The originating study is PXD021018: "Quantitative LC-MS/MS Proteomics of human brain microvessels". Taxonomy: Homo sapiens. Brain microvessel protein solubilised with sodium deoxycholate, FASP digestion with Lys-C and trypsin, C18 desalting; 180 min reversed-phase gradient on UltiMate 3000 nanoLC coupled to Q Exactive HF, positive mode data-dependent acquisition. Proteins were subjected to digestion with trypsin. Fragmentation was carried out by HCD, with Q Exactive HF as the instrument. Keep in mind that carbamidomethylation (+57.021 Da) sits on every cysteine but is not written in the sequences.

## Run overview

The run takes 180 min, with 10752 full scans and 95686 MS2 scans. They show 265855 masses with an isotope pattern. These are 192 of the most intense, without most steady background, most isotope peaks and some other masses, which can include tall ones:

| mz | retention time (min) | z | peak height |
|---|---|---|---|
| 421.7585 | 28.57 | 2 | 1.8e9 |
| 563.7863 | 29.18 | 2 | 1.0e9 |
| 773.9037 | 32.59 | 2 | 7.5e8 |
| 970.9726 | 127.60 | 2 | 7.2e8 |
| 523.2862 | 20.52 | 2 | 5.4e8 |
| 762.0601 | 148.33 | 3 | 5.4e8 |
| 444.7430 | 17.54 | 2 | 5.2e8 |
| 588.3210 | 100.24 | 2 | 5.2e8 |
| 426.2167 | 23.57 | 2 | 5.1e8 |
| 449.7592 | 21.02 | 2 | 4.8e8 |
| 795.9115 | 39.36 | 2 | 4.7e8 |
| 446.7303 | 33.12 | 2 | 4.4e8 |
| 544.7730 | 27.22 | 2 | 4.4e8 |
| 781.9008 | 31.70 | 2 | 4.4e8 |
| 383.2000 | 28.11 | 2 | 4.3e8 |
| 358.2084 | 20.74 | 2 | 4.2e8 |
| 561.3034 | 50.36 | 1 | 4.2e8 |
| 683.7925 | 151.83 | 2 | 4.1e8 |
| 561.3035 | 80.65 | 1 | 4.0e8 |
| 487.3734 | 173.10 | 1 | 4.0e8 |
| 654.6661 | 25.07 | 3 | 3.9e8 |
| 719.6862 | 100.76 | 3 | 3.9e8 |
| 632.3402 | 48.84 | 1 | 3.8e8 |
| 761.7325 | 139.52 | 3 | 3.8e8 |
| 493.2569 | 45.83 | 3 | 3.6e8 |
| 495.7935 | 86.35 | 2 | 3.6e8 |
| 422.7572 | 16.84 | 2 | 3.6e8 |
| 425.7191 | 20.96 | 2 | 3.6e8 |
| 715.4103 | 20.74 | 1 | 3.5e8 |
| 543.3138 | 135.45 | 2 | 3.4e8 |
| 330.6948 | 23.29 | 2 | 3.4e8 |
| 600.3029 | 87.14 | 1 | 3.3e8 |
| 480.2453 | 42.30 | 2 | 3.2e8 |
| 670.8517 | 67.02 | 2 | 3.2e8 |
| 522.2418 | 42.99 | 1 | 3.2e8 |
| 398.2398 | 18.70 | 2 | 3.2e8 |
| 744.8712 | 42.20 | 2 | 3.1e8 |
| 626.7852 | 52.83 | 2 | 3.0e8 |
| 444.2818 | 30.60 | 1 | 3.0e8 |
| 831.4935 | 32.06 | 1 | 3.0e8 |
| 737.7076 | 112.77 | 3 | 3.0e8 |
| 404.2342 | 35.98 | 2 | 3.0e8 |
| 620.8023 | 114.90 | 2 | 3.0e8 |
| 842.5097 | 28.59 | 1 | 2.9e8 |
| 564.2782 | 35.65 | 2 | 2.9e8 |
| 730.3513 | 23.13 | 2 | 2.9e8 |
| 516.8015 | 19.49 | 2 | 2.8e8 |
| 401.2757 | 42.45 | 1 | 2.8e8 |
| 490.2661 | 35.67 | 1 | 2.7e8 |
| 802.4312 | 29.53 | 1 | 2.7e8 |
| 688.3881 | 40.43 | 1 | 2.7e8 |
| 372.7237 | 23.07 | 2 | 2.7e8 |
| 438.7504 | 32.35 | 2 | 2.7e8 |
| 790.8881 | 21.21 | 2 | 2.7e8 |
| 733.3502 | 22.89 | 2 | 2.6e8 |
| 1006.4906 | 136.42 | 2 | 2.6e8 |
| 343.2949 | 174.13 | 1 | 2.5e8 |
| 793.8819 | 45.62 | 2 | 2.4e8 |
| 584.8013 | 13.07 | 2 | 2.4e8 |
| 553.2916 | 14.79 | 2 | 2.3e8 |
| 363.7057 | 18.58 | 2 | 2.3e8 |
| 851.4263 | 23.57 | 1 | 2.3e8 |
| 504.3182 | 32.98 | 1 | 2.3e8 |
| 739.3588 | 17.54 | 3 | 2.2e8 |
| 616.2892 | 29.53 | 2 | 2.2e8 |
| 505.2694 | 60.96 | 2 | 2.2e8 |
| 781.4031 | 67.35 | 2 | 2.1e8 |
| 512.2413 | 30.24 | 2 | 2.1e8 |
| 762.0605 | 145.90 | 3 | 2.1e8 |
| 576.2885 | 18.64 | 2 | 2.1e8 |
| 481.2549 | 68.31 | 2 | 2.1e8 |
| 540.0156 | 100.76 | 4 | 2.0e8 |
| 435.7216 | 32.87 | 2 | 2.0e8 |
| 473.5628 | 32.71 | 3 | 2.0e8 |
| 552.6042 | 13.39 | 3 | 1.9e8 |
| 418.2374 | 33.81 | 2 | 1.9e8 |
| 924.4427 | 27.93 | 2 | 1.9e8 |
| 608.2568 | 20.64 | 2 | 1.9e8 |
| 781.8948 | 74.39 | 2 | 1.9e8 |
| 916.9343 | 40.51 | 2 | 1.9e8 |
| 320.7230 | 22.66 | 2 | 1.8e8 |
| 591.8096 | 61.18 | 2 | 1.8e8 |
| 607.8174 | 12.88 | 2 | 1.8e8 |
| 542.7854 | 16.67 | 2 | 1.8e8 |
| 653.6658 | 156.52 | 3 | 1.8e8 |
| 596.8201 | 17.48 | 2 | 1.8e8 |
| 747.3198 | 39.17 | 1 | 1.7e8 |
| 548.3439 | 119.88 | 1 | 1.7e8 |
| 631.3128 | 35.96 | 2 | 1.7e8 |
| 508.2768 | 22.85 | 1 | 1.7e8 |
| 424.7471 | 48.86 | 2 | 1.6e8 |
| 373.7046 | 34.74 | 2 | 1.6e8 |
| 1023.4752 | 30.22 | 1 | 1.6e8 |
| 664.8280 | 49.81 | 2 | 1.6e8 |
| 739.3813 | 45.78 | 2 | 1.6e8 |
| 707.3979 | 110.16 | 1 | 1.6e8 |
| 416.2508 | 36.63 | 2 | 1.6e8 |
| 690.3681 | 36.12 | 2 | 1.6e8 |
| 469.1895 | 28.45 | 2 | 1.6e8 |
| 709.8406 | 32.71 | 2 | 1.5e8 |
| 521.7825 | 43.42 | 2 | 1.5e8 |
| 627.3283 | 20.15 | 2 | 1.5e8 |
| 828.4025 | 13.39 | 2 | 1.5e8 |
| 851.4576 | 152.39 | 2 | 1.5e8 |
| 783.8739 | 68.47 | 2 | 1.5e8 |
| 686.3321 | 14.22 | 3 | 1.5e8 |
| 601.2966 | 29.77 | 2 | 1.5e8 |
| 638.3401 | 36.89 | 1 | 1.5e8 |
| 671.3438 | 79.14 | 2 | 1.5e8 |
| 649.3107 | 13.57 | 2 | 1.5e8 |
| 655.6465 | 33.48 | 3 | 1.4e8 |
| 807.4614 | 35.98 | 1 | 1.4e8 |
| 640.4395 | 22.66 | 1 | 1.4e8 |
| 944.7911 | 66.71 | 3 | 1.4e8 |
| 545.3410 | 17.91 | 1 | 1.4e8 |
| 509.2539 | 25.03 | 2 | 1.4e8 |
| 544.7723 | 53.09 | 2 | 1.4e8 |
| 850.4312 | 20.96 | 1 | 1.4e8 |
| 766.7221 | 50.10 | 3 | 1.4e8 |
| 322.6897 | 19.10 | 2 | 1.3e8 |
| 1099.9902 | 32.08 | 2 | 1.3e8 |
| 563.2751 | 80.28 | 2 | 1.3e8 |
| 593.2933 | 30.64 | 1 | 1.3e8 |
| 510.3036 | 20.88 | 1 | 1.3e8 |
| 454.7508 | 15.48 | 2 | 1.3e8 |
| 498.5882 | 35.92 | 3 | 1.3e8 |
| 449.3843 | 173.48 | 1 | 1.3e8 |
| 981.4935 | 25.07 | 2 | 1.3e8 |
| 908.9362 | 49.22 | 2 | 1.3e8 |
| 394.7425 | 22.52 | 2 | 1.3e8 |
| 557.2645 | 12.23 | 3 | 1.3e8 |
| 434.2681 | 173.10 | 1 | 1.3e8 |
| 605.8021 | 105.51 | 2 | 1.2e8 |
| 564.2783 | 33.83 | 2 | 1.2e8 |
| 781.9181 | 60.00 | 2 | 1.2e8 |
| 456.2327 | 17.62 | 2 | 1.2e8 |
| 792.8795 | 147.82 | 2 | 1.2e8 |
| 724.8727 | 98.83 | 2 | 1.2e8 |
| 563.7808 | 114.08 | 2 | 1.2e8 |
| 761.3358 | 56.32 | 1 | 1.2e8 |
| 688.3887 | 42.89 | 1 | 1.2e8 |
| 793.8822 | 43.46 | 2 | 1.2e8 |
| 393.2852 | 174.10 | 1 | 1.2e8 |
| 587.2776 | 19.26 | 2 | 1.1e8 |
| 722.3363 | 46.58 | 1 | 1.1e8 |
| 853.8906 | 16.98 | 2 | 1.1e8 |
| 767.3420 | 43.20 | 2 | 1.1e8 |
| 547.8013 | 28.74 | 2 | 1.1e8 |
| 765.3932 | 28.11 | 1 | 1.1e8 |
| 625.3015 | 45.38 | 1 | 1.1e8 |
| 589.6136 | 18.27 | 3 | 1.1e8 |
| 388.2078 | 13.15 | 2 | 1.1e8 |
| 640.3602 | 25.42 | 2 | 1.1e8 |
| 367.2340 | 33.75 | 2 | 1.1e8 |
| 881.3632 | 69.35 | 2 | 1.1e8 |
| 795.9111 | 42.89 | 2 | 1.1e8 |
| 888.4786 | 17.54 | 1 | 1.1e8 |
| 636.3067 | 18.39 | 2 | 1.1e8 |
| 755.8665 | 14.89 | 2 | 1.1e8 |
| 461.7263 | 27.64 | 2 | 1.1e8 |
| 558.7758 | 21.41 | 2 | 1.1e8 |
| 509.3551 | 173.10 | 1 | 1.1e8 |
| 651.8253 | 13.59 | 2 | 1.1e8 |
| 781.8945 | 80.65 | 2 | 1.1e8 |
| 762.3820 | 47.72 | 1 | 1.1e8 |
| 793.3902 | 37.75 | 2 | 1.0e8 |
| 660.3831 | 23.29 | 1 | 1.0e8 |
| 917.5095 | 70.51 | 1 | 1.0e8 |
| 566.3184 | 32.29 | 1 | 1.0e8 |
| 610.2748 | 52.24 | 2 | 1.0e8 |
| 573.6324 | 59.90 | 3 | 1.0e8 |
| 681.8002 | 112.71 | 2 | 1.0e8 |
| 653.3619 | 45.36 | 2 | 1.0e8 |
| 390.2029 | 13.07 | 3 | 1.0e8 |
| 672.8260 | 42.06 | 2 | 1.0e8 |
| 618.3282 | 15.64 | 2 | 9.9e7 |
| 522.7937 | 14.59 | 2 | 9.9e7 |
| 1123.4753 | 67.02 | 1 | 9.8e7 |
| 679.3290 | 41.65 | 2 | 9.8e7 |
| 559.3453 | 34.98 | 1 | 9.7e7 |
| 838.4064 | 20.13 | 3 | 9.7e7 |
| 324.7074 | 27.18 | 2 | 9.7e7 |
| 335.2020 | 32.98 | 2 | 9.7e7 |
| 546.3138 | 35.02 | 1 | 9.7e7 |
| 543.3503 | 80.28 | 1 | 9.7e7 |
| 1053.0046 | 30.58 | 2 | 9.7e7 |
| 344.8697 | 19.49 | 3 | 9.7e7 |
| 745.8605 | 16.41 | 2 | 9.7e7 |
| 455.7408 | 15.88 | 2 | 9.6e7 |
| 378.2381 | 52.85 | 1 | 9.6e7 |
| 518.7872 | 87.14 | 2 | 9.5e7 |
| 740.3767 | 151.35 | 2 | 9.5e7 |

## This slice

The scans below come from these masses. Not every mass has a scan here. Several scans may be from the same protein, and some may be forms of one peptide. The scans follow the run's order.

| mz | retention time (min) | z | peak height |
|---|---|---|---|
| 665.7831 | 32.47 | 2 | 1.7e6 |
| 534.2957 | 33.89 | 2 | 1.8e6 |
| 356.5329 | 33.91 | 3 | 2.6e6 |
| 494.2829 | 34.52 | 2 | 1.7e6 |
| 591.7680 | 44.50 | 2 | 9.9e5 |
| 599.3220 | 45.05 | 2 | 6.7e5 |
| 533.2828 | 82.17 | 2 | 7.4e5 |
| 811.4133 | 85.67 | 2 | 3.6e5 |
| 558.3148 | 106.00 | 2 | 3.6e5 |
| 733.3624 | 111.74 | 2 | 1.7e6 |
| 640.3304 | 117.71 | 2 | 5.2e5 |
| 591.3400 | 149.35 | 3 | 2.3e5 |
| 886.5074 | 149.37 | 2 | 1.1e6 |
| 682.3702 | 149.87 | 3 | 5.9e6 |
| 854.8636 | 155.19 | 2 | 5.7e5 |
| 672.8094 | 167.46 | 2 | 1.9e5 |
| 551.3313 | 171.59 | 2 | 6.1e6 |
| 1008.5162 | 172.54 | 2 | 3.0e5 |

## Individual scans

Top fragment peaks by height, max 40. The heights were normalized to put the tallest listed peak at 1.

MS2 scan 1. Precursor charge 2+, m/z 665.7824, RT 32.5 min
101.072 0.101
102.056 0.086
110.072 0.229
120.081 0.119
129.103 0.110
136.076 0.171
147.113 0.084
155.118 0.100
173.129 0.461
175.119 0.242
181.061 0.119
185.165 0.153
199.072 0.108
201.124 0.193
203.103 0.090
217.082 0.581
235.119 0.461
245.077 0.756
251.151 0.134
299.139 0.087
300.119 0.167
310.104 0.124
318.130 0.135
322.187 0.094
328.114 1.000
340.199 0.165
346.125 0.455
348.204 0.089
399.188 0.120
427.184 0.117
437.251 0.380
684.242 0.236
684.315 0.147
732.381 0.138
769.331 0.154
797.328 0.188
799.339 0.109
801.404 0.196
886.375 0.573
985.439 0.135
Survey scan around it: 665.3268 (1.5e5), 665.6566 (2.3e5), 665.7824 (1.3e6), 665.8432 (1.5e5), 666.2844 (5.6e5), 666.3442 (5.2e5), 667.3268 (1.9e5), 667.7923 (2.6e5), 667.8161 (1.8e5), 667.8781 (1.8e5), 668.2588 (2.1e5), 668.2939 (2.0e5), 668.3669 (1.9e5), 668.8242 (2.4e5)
Peptide: DETVSDCSPHIA
Confidence: confident, 99%
Source protein: F-actin-capping protein subunit beta (CAPZB, P47756)
Annotation: 328.114 b3-H2O, 245.077 b2, 217.082 a2, 886.375 y8, 235.119 int(PH), 173.129 int(TV-CO), 346.125 b3, 437.251 y4, 110.072 immonium H, 201.124 int(TV), 340.199 y3, 684.315 y6, 985.439 y9, 318.130 a3, 251.151 int(HI), 427.184 b4-H2O, 799.339 y7, 322.187 y3-H2O, 348.204 int(PHI), 102.056 immonium E

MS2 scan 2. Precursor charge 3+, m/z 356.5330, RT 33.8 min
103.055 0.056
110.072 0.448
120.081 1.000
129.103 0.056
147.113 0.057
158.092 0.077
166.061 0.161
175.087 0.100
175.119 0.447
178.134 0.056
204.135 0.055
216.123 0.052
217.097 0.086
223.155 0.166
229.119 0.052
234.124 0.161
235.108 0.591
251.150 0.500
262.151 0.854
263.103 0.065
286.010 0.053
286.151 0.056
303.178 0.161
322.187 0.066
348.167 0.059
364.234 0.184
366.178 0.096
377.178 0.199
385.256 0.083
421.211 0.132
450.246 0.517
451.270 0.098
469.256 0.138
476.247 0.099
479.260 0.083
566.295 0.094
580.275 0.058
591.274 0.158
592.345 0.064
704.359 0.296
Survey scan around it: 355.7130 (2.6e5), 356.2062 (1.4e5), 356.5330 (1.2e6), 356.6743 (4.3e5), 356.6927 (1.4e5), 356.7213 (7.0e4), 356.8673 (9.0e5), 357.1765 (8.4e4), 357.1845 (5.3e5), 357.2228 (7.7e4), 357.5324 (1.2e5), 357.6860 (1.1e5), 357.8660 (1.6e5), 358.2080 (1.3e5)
Peptide: ILHLDVDSR
Confidence: confident, 99%
Source protein: Integrin alpha-7 (ITGA7, Q13683)
Annotation: 262.151 y2, 110.072 immonium H, 175.119 y1, 704.359 y6, 377.178 y3, 364.234 b3, 591.274 y5, 421.211 y7 2+, 476.247 y4, 366.178 int(HLD), 479.260 int(LHLD), 158.092 y1-NH3, 592.345 b5

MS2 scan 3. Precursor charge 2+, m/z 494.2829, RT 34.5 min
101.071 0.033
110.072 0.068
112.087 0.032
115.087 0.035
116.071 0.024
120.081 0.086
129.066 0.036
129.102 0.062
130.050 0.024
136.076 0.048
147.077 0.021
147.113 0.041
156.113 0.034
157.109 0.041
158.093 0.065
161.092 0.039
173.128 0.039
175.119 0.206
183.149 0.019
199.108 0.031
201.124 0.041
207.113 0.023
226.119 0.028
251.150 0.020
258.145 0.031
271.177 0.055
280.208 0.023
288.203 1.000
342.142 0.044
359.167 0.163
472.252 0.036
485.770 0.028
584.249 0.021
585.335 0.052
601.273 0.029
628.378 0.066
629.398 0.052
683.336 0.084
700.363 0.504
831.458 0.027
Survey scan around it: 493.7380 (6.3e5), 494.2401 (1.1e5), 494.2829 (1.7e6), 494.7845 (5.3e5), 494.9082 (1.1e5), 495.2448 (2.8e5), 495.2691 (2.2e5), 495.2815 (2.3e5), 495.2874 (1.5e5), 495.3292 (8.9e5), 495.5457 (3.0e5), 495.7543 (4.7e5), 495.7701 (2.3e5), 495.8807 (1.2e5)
Peptide: RSDILDLR
Confidence: confident, 99%
Source protein: Collectin-12 (COLEC12, Q5KU26)
Annotation: 288.203 y2, 700.363 b6, 175.119 y1, 359.167 b3, 683.336 b6-NH3, 158.093 y1-NH3, 271.177 y2-NH3, 629.398 y5, 585.335 b5, 342.142 b3-NH3, 157.109 y1-H2O, 472.252 b4, 112.087 immonium R-NH3, 485.770 p-NH3 2+, 831.458 y7

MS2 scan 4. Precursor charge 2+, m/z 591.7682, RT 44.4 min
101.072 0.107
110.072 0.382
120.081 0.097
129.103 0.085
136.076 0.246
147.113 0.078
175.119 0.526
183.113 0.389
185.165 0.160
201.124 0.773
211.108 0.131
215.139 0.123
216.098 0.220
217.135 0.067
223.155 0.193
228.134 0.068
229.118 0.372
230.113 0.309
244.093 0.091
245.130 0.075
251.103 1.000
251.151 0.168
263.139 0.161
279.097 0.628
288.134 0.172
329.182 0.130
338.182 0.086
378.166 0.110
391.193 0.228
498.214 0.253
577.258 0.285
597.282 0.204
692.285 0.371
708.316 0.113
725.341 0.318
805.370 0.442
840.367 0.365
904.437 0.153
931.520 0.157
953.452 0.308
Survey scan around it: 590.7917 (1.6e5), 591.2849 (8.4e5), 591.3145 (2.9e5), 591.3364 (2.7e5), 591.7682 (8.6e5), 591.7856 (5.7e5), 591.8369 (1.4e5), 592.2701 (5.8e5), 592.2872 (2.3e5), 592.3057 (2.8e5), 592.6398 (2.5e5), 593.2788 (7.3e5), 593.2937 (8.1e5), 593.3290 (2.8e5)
Peptide: DYVLDADTDR
Confidence: confident, 99%
Source protein: Integrin alpha-7 (ITGA7, Q13683)
Annotation: 251.103 a2, 279.097 b2, 175.119 y1, 805.370 y7, 692.285 y6, 577.258 y5, 136.076 immonium Y, 391.193 y3, 904.437 y8, 378.166 b3

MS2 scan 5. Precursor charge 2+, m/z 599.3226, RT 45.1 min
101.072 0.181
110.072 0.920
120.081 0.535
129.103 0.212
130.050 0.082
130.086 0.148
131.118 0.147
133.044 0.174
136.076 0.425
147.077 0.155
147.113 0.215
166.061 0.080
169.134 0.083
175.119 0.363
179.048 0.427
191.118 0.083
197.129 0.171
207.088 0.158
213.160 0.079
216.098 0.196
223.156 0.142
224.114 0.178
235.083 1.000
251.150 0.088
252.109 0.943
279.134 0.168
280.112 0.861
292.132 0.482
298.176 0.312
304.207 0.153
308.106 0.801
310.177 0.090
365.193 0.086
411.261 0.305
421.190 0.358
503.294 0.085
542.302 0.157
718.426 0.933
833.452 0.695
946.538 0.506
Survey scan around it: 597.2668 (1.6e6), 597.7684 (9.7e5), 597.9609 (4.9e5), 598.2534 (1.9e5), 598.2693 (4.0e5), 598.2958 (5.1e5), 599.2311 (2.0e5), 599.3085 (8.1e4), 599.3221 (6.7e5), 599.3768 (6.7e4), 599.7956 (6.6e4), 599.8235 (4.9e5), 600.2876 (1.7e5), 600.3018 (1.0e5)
Peptide: NHLDYRPVAL
Confidence: likely, 75%
Alternatives: other - unlikely, 25%
Source protein: Phosphatidylinositol 3,4,5-trisphosphate 3-phosphatase and dual-specificity protein phosphatase PTEN (PTEN, P60484), if the peptide is right
Annotation: 235.083 b2-NH3, 252.109 b2, 718.426 y6, 110.072 immonium H, 833.452 y7, 946.538 y8, 136.076 immonium Y, 224.114 a2, 197.129 int(PV), 542.302 y9 2+, 223.156 int(HL-CO), 251.150 int(HL), 365.193 b3, 169.134 int(PV-CO)

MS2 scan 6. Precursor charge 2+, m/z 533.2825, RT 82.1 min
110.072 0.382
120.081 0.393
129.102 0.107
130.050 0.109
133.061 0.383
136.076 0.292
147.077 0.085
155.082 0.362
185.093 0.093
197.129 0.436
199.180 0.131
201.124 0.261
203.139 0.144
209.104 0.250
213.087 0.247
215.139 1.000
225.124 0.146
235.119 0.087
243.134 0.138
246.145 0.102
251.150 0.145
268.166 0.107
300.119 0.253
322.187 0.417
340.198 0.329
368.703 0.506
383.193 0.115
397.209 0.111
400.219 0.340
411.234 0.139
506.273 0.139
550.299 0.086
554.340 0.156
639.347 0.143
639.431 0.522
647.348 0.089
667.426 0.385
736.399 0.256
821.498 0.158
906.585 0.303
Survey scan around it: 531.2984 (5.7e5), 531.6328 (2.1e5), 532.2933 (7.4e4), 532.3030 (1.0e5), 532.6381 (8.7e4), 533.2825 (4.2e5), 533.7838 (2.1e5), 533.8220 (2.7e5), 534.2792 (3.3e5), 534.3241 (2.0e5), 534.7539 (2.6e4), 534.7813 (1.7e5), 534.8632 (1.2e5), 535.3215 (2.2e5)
Peptide: ELSPDIAHLA
Confidence: confident, 99%
Source protein: Leucine-rich repeat-containing protein 47 (LRRC47, Q8N1G4)
Annotation: 215.139 a2, 368.703 y7 2+, 322.187 y3-H2O, 110.072 immonium H, 340.198 y3, 736.399 y7, 300.119 int(SPD), 225.124 b2-H2O, 203.139 y2, 639.347 y6, 411.234 y4, 243.134 b2, 397.209 int(PDIA), 647.348 int(PDIAHL)

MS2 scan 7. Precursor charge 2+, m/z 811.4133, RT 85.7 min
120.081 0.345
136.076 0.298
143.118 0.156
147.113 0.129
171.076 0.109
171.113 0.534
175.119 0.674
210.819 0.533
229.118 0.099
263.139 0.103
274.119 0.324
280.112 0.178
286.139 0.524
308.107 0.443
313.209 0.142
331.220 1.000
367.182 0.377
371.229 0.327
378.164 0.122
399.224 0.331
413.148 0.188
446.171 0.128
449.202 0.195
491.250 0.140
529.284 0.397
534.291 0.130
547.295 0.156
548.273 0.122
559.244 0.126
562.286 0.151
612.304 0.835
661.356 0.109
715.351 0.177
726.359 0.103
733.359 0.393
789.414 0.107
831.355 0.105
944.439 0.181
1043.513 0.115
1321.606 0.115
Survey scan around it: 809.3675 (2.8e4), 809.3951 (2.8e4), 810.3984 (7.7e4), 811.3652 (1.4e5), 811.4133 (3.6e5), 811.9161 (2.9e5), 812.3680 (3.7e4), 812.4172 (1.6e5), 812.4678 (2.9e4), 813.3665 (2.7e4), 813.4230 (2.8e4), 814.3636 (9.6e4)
Peptide: VALDYVLDADTDRR
Confidence: confident, 99%
Source protein: Integrin alpha-7 (ITGA7, Q13683)
Annotation: 331.220 y2, 612.304 y10 2+, 175.119 y1, 171.113 b2, 529.284 y4-H2O, 733.359 y6, 399.224 b4, 371.229 a4, 136.076 immonium Y, 944.439 y8-NH3, 715.351 y6-H2O, 547.295 y4, 143.118 a2, 562.286 b5, 313.209 y2-H2O, 491.250 int(LDYV), 534.291 a5, 378.164 int(DYV), 1321.606 y11-NH3, 1043.513 y9-NH3, 661.356 b6, 831.355 y7-NH3, 726.359 y12 2+, 263.139 int(YV), 229.118 int(LD)

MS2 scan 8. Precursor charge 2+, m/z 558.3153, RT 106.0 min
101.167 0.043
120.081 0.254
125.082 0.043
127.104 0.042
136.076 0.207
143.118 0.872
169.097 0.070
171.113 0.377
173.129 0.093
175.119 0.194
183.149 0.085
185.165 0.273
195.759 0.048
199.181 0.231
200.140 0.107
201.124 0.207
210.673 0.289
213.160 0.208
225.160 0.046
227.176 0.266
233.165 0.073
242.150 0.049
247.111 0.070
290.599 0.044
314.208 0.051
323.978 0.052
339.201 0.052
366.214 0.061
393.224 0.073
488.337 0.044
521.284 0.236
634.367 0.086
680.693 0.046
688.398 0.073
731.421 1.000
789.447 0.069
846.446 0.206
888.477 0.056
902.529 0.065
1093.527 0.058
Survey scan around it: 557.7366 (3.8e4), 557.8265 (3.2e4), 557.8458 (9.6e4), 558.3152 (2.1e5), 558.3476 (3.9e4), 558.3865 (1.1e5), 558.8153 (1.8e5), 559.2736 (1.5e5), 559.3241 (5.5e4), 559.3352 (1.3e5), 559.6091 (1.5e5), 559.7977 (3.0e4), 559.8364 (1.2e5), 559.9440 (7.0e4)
Peptide: GLVDPIQFAR
Confidence: confident, 99%
Source protein: Talin-2 (TLN2, Q9Y4G6)
Annotation: 731.421 y6, 143.118 a2, 171.113 b2, 185.165 int(LV-CO), 120.081 immonium F, 521.284 y4, 213.160 int(LV), 846.446 y7, 175.119 y1, 634.367 y5, 393.224 y3, 366.214 y6 2+, 339.201 int(PIQ), 242.150 int(IQ)

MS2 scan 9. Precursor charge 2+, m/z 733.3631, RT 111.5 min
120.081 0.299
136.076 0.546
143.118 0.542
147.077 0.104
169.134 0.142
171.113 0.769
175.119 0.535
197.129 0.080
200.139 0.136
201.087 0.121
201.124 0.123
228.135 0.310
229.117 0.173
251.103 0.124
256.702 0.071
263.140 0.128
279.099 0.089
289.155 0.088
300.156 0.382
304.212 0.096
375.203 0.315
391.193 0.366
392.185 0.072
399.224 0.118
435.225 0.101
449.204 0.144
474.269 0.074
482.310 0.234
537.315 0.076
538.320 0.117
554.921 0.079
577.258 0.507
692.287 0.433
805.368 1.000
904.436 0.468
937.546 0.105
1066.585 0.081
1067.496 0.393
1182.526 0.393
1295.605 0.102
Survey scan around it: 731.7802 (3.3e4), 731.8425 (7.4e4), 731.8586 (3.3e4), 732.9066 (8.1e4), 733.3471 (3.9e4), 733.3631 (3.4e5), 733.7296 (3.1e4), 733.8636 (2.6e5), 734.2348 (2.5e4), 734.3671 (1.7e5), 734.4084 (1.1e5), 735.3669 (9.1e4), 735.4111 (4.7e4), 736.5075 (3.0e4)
Relative to scan 7, this peptide measures about 156.10 Da lighter. Shared peaks include that scan's b2, b4 and y1. Moved by the same mass: scan 7's y4 to 391.193 (y3 here), y6 to 577.258 (y5 here).
Peptide: VALDYVLDADTDR
Confidence: confident, 99%
Source protein: Integrin alpha-7 (ITGA7, Q13683)
Annotation: 805.368 y7, 171.113 b2, 136.076 immonium Y, 143.118 a2, 175.119 y1, 577.258 y5, 904.436 y8, 692.287 y6, 1067.496 y9, 1182.526 y10, 300.156 int(ALD), 391.193 y3, 229.117 int(LD), 263.140 int(YV), 251.103 int(DY-CO), 201.124 int(LD-CO), 399.224 b4, 1295.605 y11, 279.099 int(DY), 392.185 int(LDY)

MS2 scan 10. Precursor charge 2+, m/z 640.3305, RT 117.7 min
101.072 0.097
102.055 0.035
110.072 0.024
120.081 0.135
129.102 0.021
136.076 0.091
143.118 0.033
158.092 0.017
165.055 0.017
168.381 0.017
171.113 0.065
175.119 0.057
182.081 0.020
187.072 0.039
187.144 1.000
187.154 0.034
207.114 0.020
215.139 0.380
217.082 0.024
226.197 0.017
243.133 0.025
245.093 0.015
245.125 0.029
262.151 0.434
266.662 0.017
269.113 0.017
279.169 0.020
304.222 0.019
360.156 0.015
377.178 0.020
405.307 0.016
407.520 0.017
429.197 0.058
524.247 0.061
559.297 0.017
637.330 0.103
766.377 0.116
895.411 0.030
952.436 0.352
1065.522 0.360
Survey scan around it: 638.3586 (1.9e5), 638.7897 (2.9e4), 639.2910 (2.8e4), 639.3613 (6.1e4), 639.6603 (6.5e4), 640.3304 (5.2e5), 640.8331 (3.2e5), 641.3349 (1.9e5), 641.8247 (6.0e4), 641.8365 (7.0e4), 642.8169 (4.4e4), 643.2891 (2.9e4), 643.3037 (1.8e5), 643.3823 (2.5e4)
Peptide: TILGEEIFDSR
Confidence: confident, 99%
Source protein: GTPase IMAP family member 7 (GIMAP7, Q8NHV1)
Annotation: 187.144 a2, 262.151 y2, 215.139 b2, 1065.522 y9, 952.436 y8, 120.081 immonium F, 766.377 y6, 637.330 y5, 171.113 int(LG), 524.247 y4, 429.197 int(LGEE), 175.119 y1, 187.072 int(GE), 102.055 immonium E, 143.118 int(LG-CO), 895.411 y7, 245.125 y2-NH3, 243.133 int(EI), 377.178 y3, 158.092 y1-NH3

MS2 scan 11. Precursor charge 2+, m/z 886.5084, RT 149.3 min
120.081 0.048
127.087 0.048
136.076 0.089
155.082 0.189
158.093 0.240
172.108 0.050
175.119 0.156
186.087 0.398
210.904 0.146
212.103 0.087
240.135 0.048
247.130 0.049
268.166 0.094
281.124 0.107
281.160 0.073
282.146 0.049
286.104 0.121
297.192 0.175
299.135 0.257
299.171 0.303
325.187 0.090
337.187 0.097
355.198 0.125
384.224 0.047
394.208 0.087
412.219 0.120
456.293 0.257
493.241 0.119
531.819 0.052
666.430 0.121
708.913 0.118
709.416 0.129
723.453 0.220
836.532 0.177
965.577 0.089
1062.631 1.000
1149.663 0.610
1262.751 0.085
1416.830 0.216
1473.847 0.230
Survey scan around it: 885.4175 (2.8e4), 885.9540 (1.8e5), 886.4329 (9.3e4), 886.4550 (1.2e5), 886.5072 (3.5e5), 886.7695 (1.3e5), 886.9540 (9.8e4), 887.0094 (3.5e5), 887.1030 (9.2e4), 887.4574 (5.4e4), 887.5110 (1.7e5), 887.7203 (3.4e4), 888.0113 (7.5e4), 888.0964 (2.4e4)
Peptide: NALGPGLSPELGPLPALR
Confidence: confident, 99%
Source protein: Leucine-rich repeat-containing protein 47 (LRRC47, Q8N1G4)
Annotation: 1062.631 y10, 1149.663 y11, 186.087 b2, 299.171 b3, 456.293 y4, 158.093 a2, 1473.847 y15, 723.453 y7, 1416.830 y14, 155.082 int(GP), 836.532 y8, 175.119 y1, 709.416 y14 2+ M+1, 355.198 int(PGLS), 666.430 y6, 493.241 b6-NH3, 708.913 y14 2+, 268.166 int(LGP), 325.187 int(LGPG), 965.577 y9, 212.103 int(GPG), 1262.751 y12, 281.160 b3-H2O, 531.819 y10 2+, 282.146 b3-NH3, 127.087 int(GP-CO)

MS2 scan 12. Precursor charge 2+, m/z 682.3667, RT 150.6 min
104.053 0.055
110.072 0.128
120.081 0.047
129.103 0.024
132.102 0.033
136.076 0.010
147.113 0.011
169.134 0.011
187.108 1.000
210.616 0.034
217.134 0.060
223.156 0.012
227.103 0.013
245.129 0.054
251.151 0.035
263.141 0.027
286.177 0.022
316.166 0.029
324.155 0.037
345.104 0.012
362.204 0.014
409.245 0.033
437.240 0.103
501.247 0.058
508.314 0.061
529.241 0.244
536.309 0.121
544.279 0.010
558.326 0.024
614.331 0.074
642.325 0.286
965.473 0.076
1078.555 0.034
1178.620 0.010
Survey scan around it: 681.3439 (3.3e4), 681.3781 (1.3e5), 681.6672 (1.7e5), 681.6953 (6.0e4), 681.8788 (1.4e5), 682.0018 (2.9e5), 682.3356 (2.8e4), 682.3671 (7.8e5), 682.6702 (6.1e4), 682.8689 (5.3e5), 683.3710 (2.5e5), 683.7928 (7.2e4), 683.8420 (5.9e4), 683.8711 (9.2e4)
Peptide: DYLHLPPEIVPA
Confidence: likely, 80%
Alternatives: other - unlikely, 20%
Source protein: Small ribosomal subunit protein eS10 (RPS10, P46783) (or a close relative), if the peptide is right
Annotation: 187.108 y2, 642.325 b5, 529.241 b4, 110.072 immonium H, 536.309 int(PPEIV), 437.240 int(LPPE), 965.473 b8, 614.331 a5, 501.247 a4, 324.155 int(PPE), 251.151 int(LH), 1078.555 b9, 286.177 y3, 227.103 int(PE), 223.156 int(LH-CO), 136.076 immonium Y

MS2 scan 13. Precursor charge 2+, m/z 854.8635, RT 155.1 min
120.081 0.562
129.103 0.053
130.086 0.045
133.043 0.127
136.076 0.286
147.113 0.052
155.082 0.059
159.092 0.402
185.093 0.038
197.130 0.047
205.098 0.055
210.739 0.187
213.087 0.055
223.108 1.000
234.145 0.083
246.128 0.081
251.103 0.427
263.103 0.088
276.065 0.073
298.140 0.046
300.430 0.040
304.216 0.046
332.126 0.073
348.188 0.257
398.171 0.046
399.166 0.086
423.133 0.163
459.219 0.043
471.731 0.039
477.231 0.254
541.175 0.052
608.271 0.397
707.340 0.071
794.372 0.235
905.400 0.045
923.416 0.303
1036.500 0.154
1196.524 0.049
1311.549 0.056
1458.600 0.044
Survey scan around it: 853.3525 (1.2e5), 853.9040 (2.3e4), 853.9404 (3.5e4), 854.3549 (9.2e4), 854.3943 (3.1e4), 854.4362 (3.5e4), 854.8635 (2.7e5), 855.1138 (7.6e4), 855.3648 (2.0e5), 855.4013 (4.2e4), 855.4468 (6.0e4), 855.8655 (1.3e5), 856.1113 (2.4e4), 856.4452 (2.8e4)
Peptide: SYFDCIESVMENSK
Confidence: confident, 99%
Source protein: Talin-2 (TLN2, Q9Y4G6)
Annotation: 223.108 a2, 120.081 immonium F, 251.103 b2, 608.271 y5, 923.416 y8, 136.076 immonium Y, 348.188 y3, 477.231 y4, 794.372 y7, 423.133 int(FDC), 1036.500 y9, 133.043 immonium C(cam), 263.103 int(FD), 234.145 y2, 276.065 int(DC), 707.340 y6, 1311.549 y11, 129.103 y1-H2O, 147.113 y1, 1196.524 y10, 398.171 b3, 130.086 y1-NH3, 905.400 y8-H2O, 459.219 y4-H2O

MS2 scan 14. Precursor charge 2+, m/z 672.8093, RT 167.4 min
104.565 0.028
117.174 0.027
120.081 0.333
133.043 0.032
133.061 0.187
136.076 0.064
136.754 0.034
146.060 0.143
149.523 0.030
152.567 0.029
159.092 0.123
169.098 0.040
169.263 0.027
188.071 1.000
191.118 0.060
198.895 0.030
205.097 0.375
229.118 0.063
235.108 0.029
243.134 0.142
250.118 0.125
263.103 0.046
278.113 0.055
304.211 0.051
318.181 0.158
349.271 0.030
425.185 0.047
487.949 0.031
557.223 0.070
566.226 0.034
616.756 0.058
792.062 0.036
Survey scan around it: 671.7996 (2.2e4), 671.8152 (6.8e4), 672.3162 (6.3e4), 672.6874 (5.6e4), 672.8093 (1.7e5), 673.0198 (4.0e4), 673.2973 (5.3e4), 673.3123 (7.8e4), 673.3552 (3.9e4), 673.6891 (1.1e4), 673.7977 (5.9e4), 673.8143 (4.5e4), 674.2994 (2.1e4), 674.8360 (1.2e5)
Peptide: NYFESTDGLIW
Confidence: likely, 75%
Alternatives: other - unlikely, 25%
Source protein: ADP-ribosylation factor-like protein 2 (ARL2, P36404), if the peptide is right
Annotation: 205.097 y1, 120.081 immonium F, 318.181 y2, 250.118 a2, 159.092 immonium W, 136.076 immonium Y, 278.113 b2, 425.185 b3

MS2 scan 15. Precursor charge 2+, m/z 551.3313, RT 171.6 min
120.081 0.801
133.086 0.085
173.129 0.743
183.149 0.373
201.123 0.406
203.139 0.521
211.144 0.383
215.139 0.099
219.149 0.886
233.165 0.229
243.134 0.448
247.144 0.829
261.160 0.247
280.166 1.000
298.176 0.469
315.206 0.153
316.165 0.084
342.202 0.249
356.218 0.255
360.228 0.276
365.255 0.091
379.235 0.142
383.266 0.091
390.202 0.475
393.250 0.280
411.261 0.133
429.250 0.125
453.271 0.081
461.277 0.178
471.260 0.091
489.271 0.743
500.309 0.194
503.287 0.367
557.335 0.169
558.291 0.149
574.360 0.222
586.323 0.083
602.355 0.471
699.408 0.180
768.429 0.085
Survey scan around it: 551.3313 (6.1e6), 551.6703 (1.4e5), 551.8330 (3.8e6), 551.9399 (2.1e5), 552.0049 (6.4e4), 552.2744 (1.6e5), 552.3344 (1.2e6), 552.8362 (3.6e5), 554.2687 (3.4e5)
Peptide: VFIELPLSIA
Confidence: confident, 99%
Source protein: Integrin alpha-7 (ITGA7, Q13683)
Annotation: 280.166 int(PLS-H2O), 219.149 a2, 247.144 b2, 120.081 immonium F, 489.271 b4, 203.139 y2, 390.202 int(FIE), 602.355 b5, 298.176 int(PLS), 503.287 int(FIEL), 360.228 b3, 356.218 int(IEL), 574.360 a5, 500.309 y5, 699.408 b6, 461.277 a4, 411.261 int(LPLS), 471.260 b4-H2O, 453.271 int(IELP)

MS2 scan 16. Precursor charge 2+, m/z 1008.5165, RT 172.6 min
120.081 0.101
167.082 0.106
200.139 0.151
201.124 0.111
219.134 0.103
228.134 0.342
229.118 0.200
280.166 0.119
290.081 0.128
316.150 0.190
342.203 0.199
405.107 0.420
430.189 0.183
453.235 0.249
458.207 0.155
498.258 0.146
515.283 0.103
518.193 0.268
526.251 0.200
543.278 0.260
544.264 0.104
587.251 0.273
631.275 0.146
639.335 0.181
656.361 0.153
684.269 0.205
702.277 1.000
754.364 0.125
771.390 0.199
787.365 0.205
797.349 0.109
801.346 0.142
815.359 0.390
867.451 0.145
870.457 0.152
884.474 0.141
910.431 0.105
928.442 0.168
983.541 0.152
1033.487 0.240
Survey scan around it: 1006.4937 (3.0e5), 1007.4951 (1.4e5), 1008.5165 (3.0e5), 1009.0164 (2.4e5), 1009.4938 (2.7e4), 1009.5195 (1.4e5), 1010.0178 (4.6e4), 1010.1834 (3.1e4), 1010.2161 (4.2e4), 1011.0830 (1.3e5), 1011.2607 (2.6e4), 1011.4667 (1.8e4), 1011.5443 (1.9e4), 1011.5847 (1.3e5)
Peptide: NLSDLIDLVPSLCEDLLS
Confidence: probable, 90%
Source protein: F-actin-capping protein subunit beta (CAPZB, P47756)
Annotation: 702.277 int(PSLCED), 405.107 int(CED), 228.134 b2, 587.251 int(PSLCE), 518.193 int(LCED), 543.278 b5, 1033.487 y9, 526.251 b5-NH3, 342.203 int(DLI), 771.390 b7, 316.150 int(LSD), 430.189 b4, 639.335 b6-NH3, 458.207 int(PSLC), 656.361 b6, 983.541 b9, 200.139 a2, 867.451 b8-NH3, 884.474 b8, 754.364 b7-NH3, 201.124 y2-H2O, 515.283 a5, 219.134 y2

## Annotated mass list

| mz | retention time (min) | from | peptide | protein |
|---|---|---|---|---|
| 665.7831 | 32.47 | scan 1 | DETVSDCSPHIA | CAPZB |
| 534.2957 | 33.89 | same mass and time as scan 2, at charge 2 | ILHLDVDSR | ITGA7 |
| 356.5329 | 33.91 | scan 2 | ILHLDVDSR | ITGA7 |
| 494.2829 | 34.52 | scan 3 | RSDILDLR | COLEC12 |
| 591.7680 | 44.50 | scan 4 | DYVLDADTDR | ITGA7 |
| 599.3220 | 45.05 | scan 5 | NHLDYRPVAL (uncertain) | PTEN, if the peptide is right |
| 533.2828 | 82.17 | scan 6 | ELSPDIAHLA | LRRC47 |
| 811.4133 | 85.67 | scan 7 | VALDYVLDADTDRR | ITGA7 |
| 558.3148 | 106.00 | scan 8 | GLVDPIQFAR | TLN2 |
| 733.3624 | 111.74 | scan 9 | VALDYVLDADTDR | ITGA7 |
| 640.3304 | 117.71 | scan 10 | TILGEEIFDSR | GIMAP7 |
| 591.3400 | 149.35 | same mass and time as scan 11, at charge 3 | NALGPGLSPELGPLPALR | LRRC47 |
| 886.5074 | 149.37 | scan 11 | NALGPGLSPELGPLPALR | LRRC47 |
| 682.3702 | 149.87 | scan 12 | DYLHLPPEIVPA (uncertain) | RPS10 (or a close relative), if the peptide is right |
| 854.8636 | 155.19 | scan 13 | SYFDCIESVMENSK | TLN2 |
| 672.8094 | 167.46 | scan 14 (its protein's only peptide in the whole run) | NYFESTDGLIW (uncertain) | ARL2, if the peptide is right (rests on one peptide) |
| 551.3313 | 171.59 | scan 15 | VFIELPLSIA | ITGA7 |
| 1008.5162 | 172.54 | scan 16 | NLSDLIDLVPSLCEDLLS | CAPZB |

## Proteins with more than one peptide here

- Scans 1 and 16: 2 peptides of F-actin-capping protein subunit beta (CAPZB, P47756). These scans cover residues 24-41 and 200-211 of its 272 residues.
- Scans 2, 4, 7, 9 and 15: 5 peptides of Integrin alpha-7 (ITGA7, Q13683). These scans cover residues 566-579, 845-854 and 945-953 of its 1181 residues.
- Scans 6 and 11: 2 peptides of Leucine-rich repeat-containing protein 47 (LRRC47, Q8N1G4). These scans cover residues 85-102 and 193-202 of its 583 residues.
- Scans 8 and 13: 2 peptides of Talin-2 (TLN2, Q9Y4G6). These scans cover residues 1390-1403 and 1462-1471 of its 2542 residues.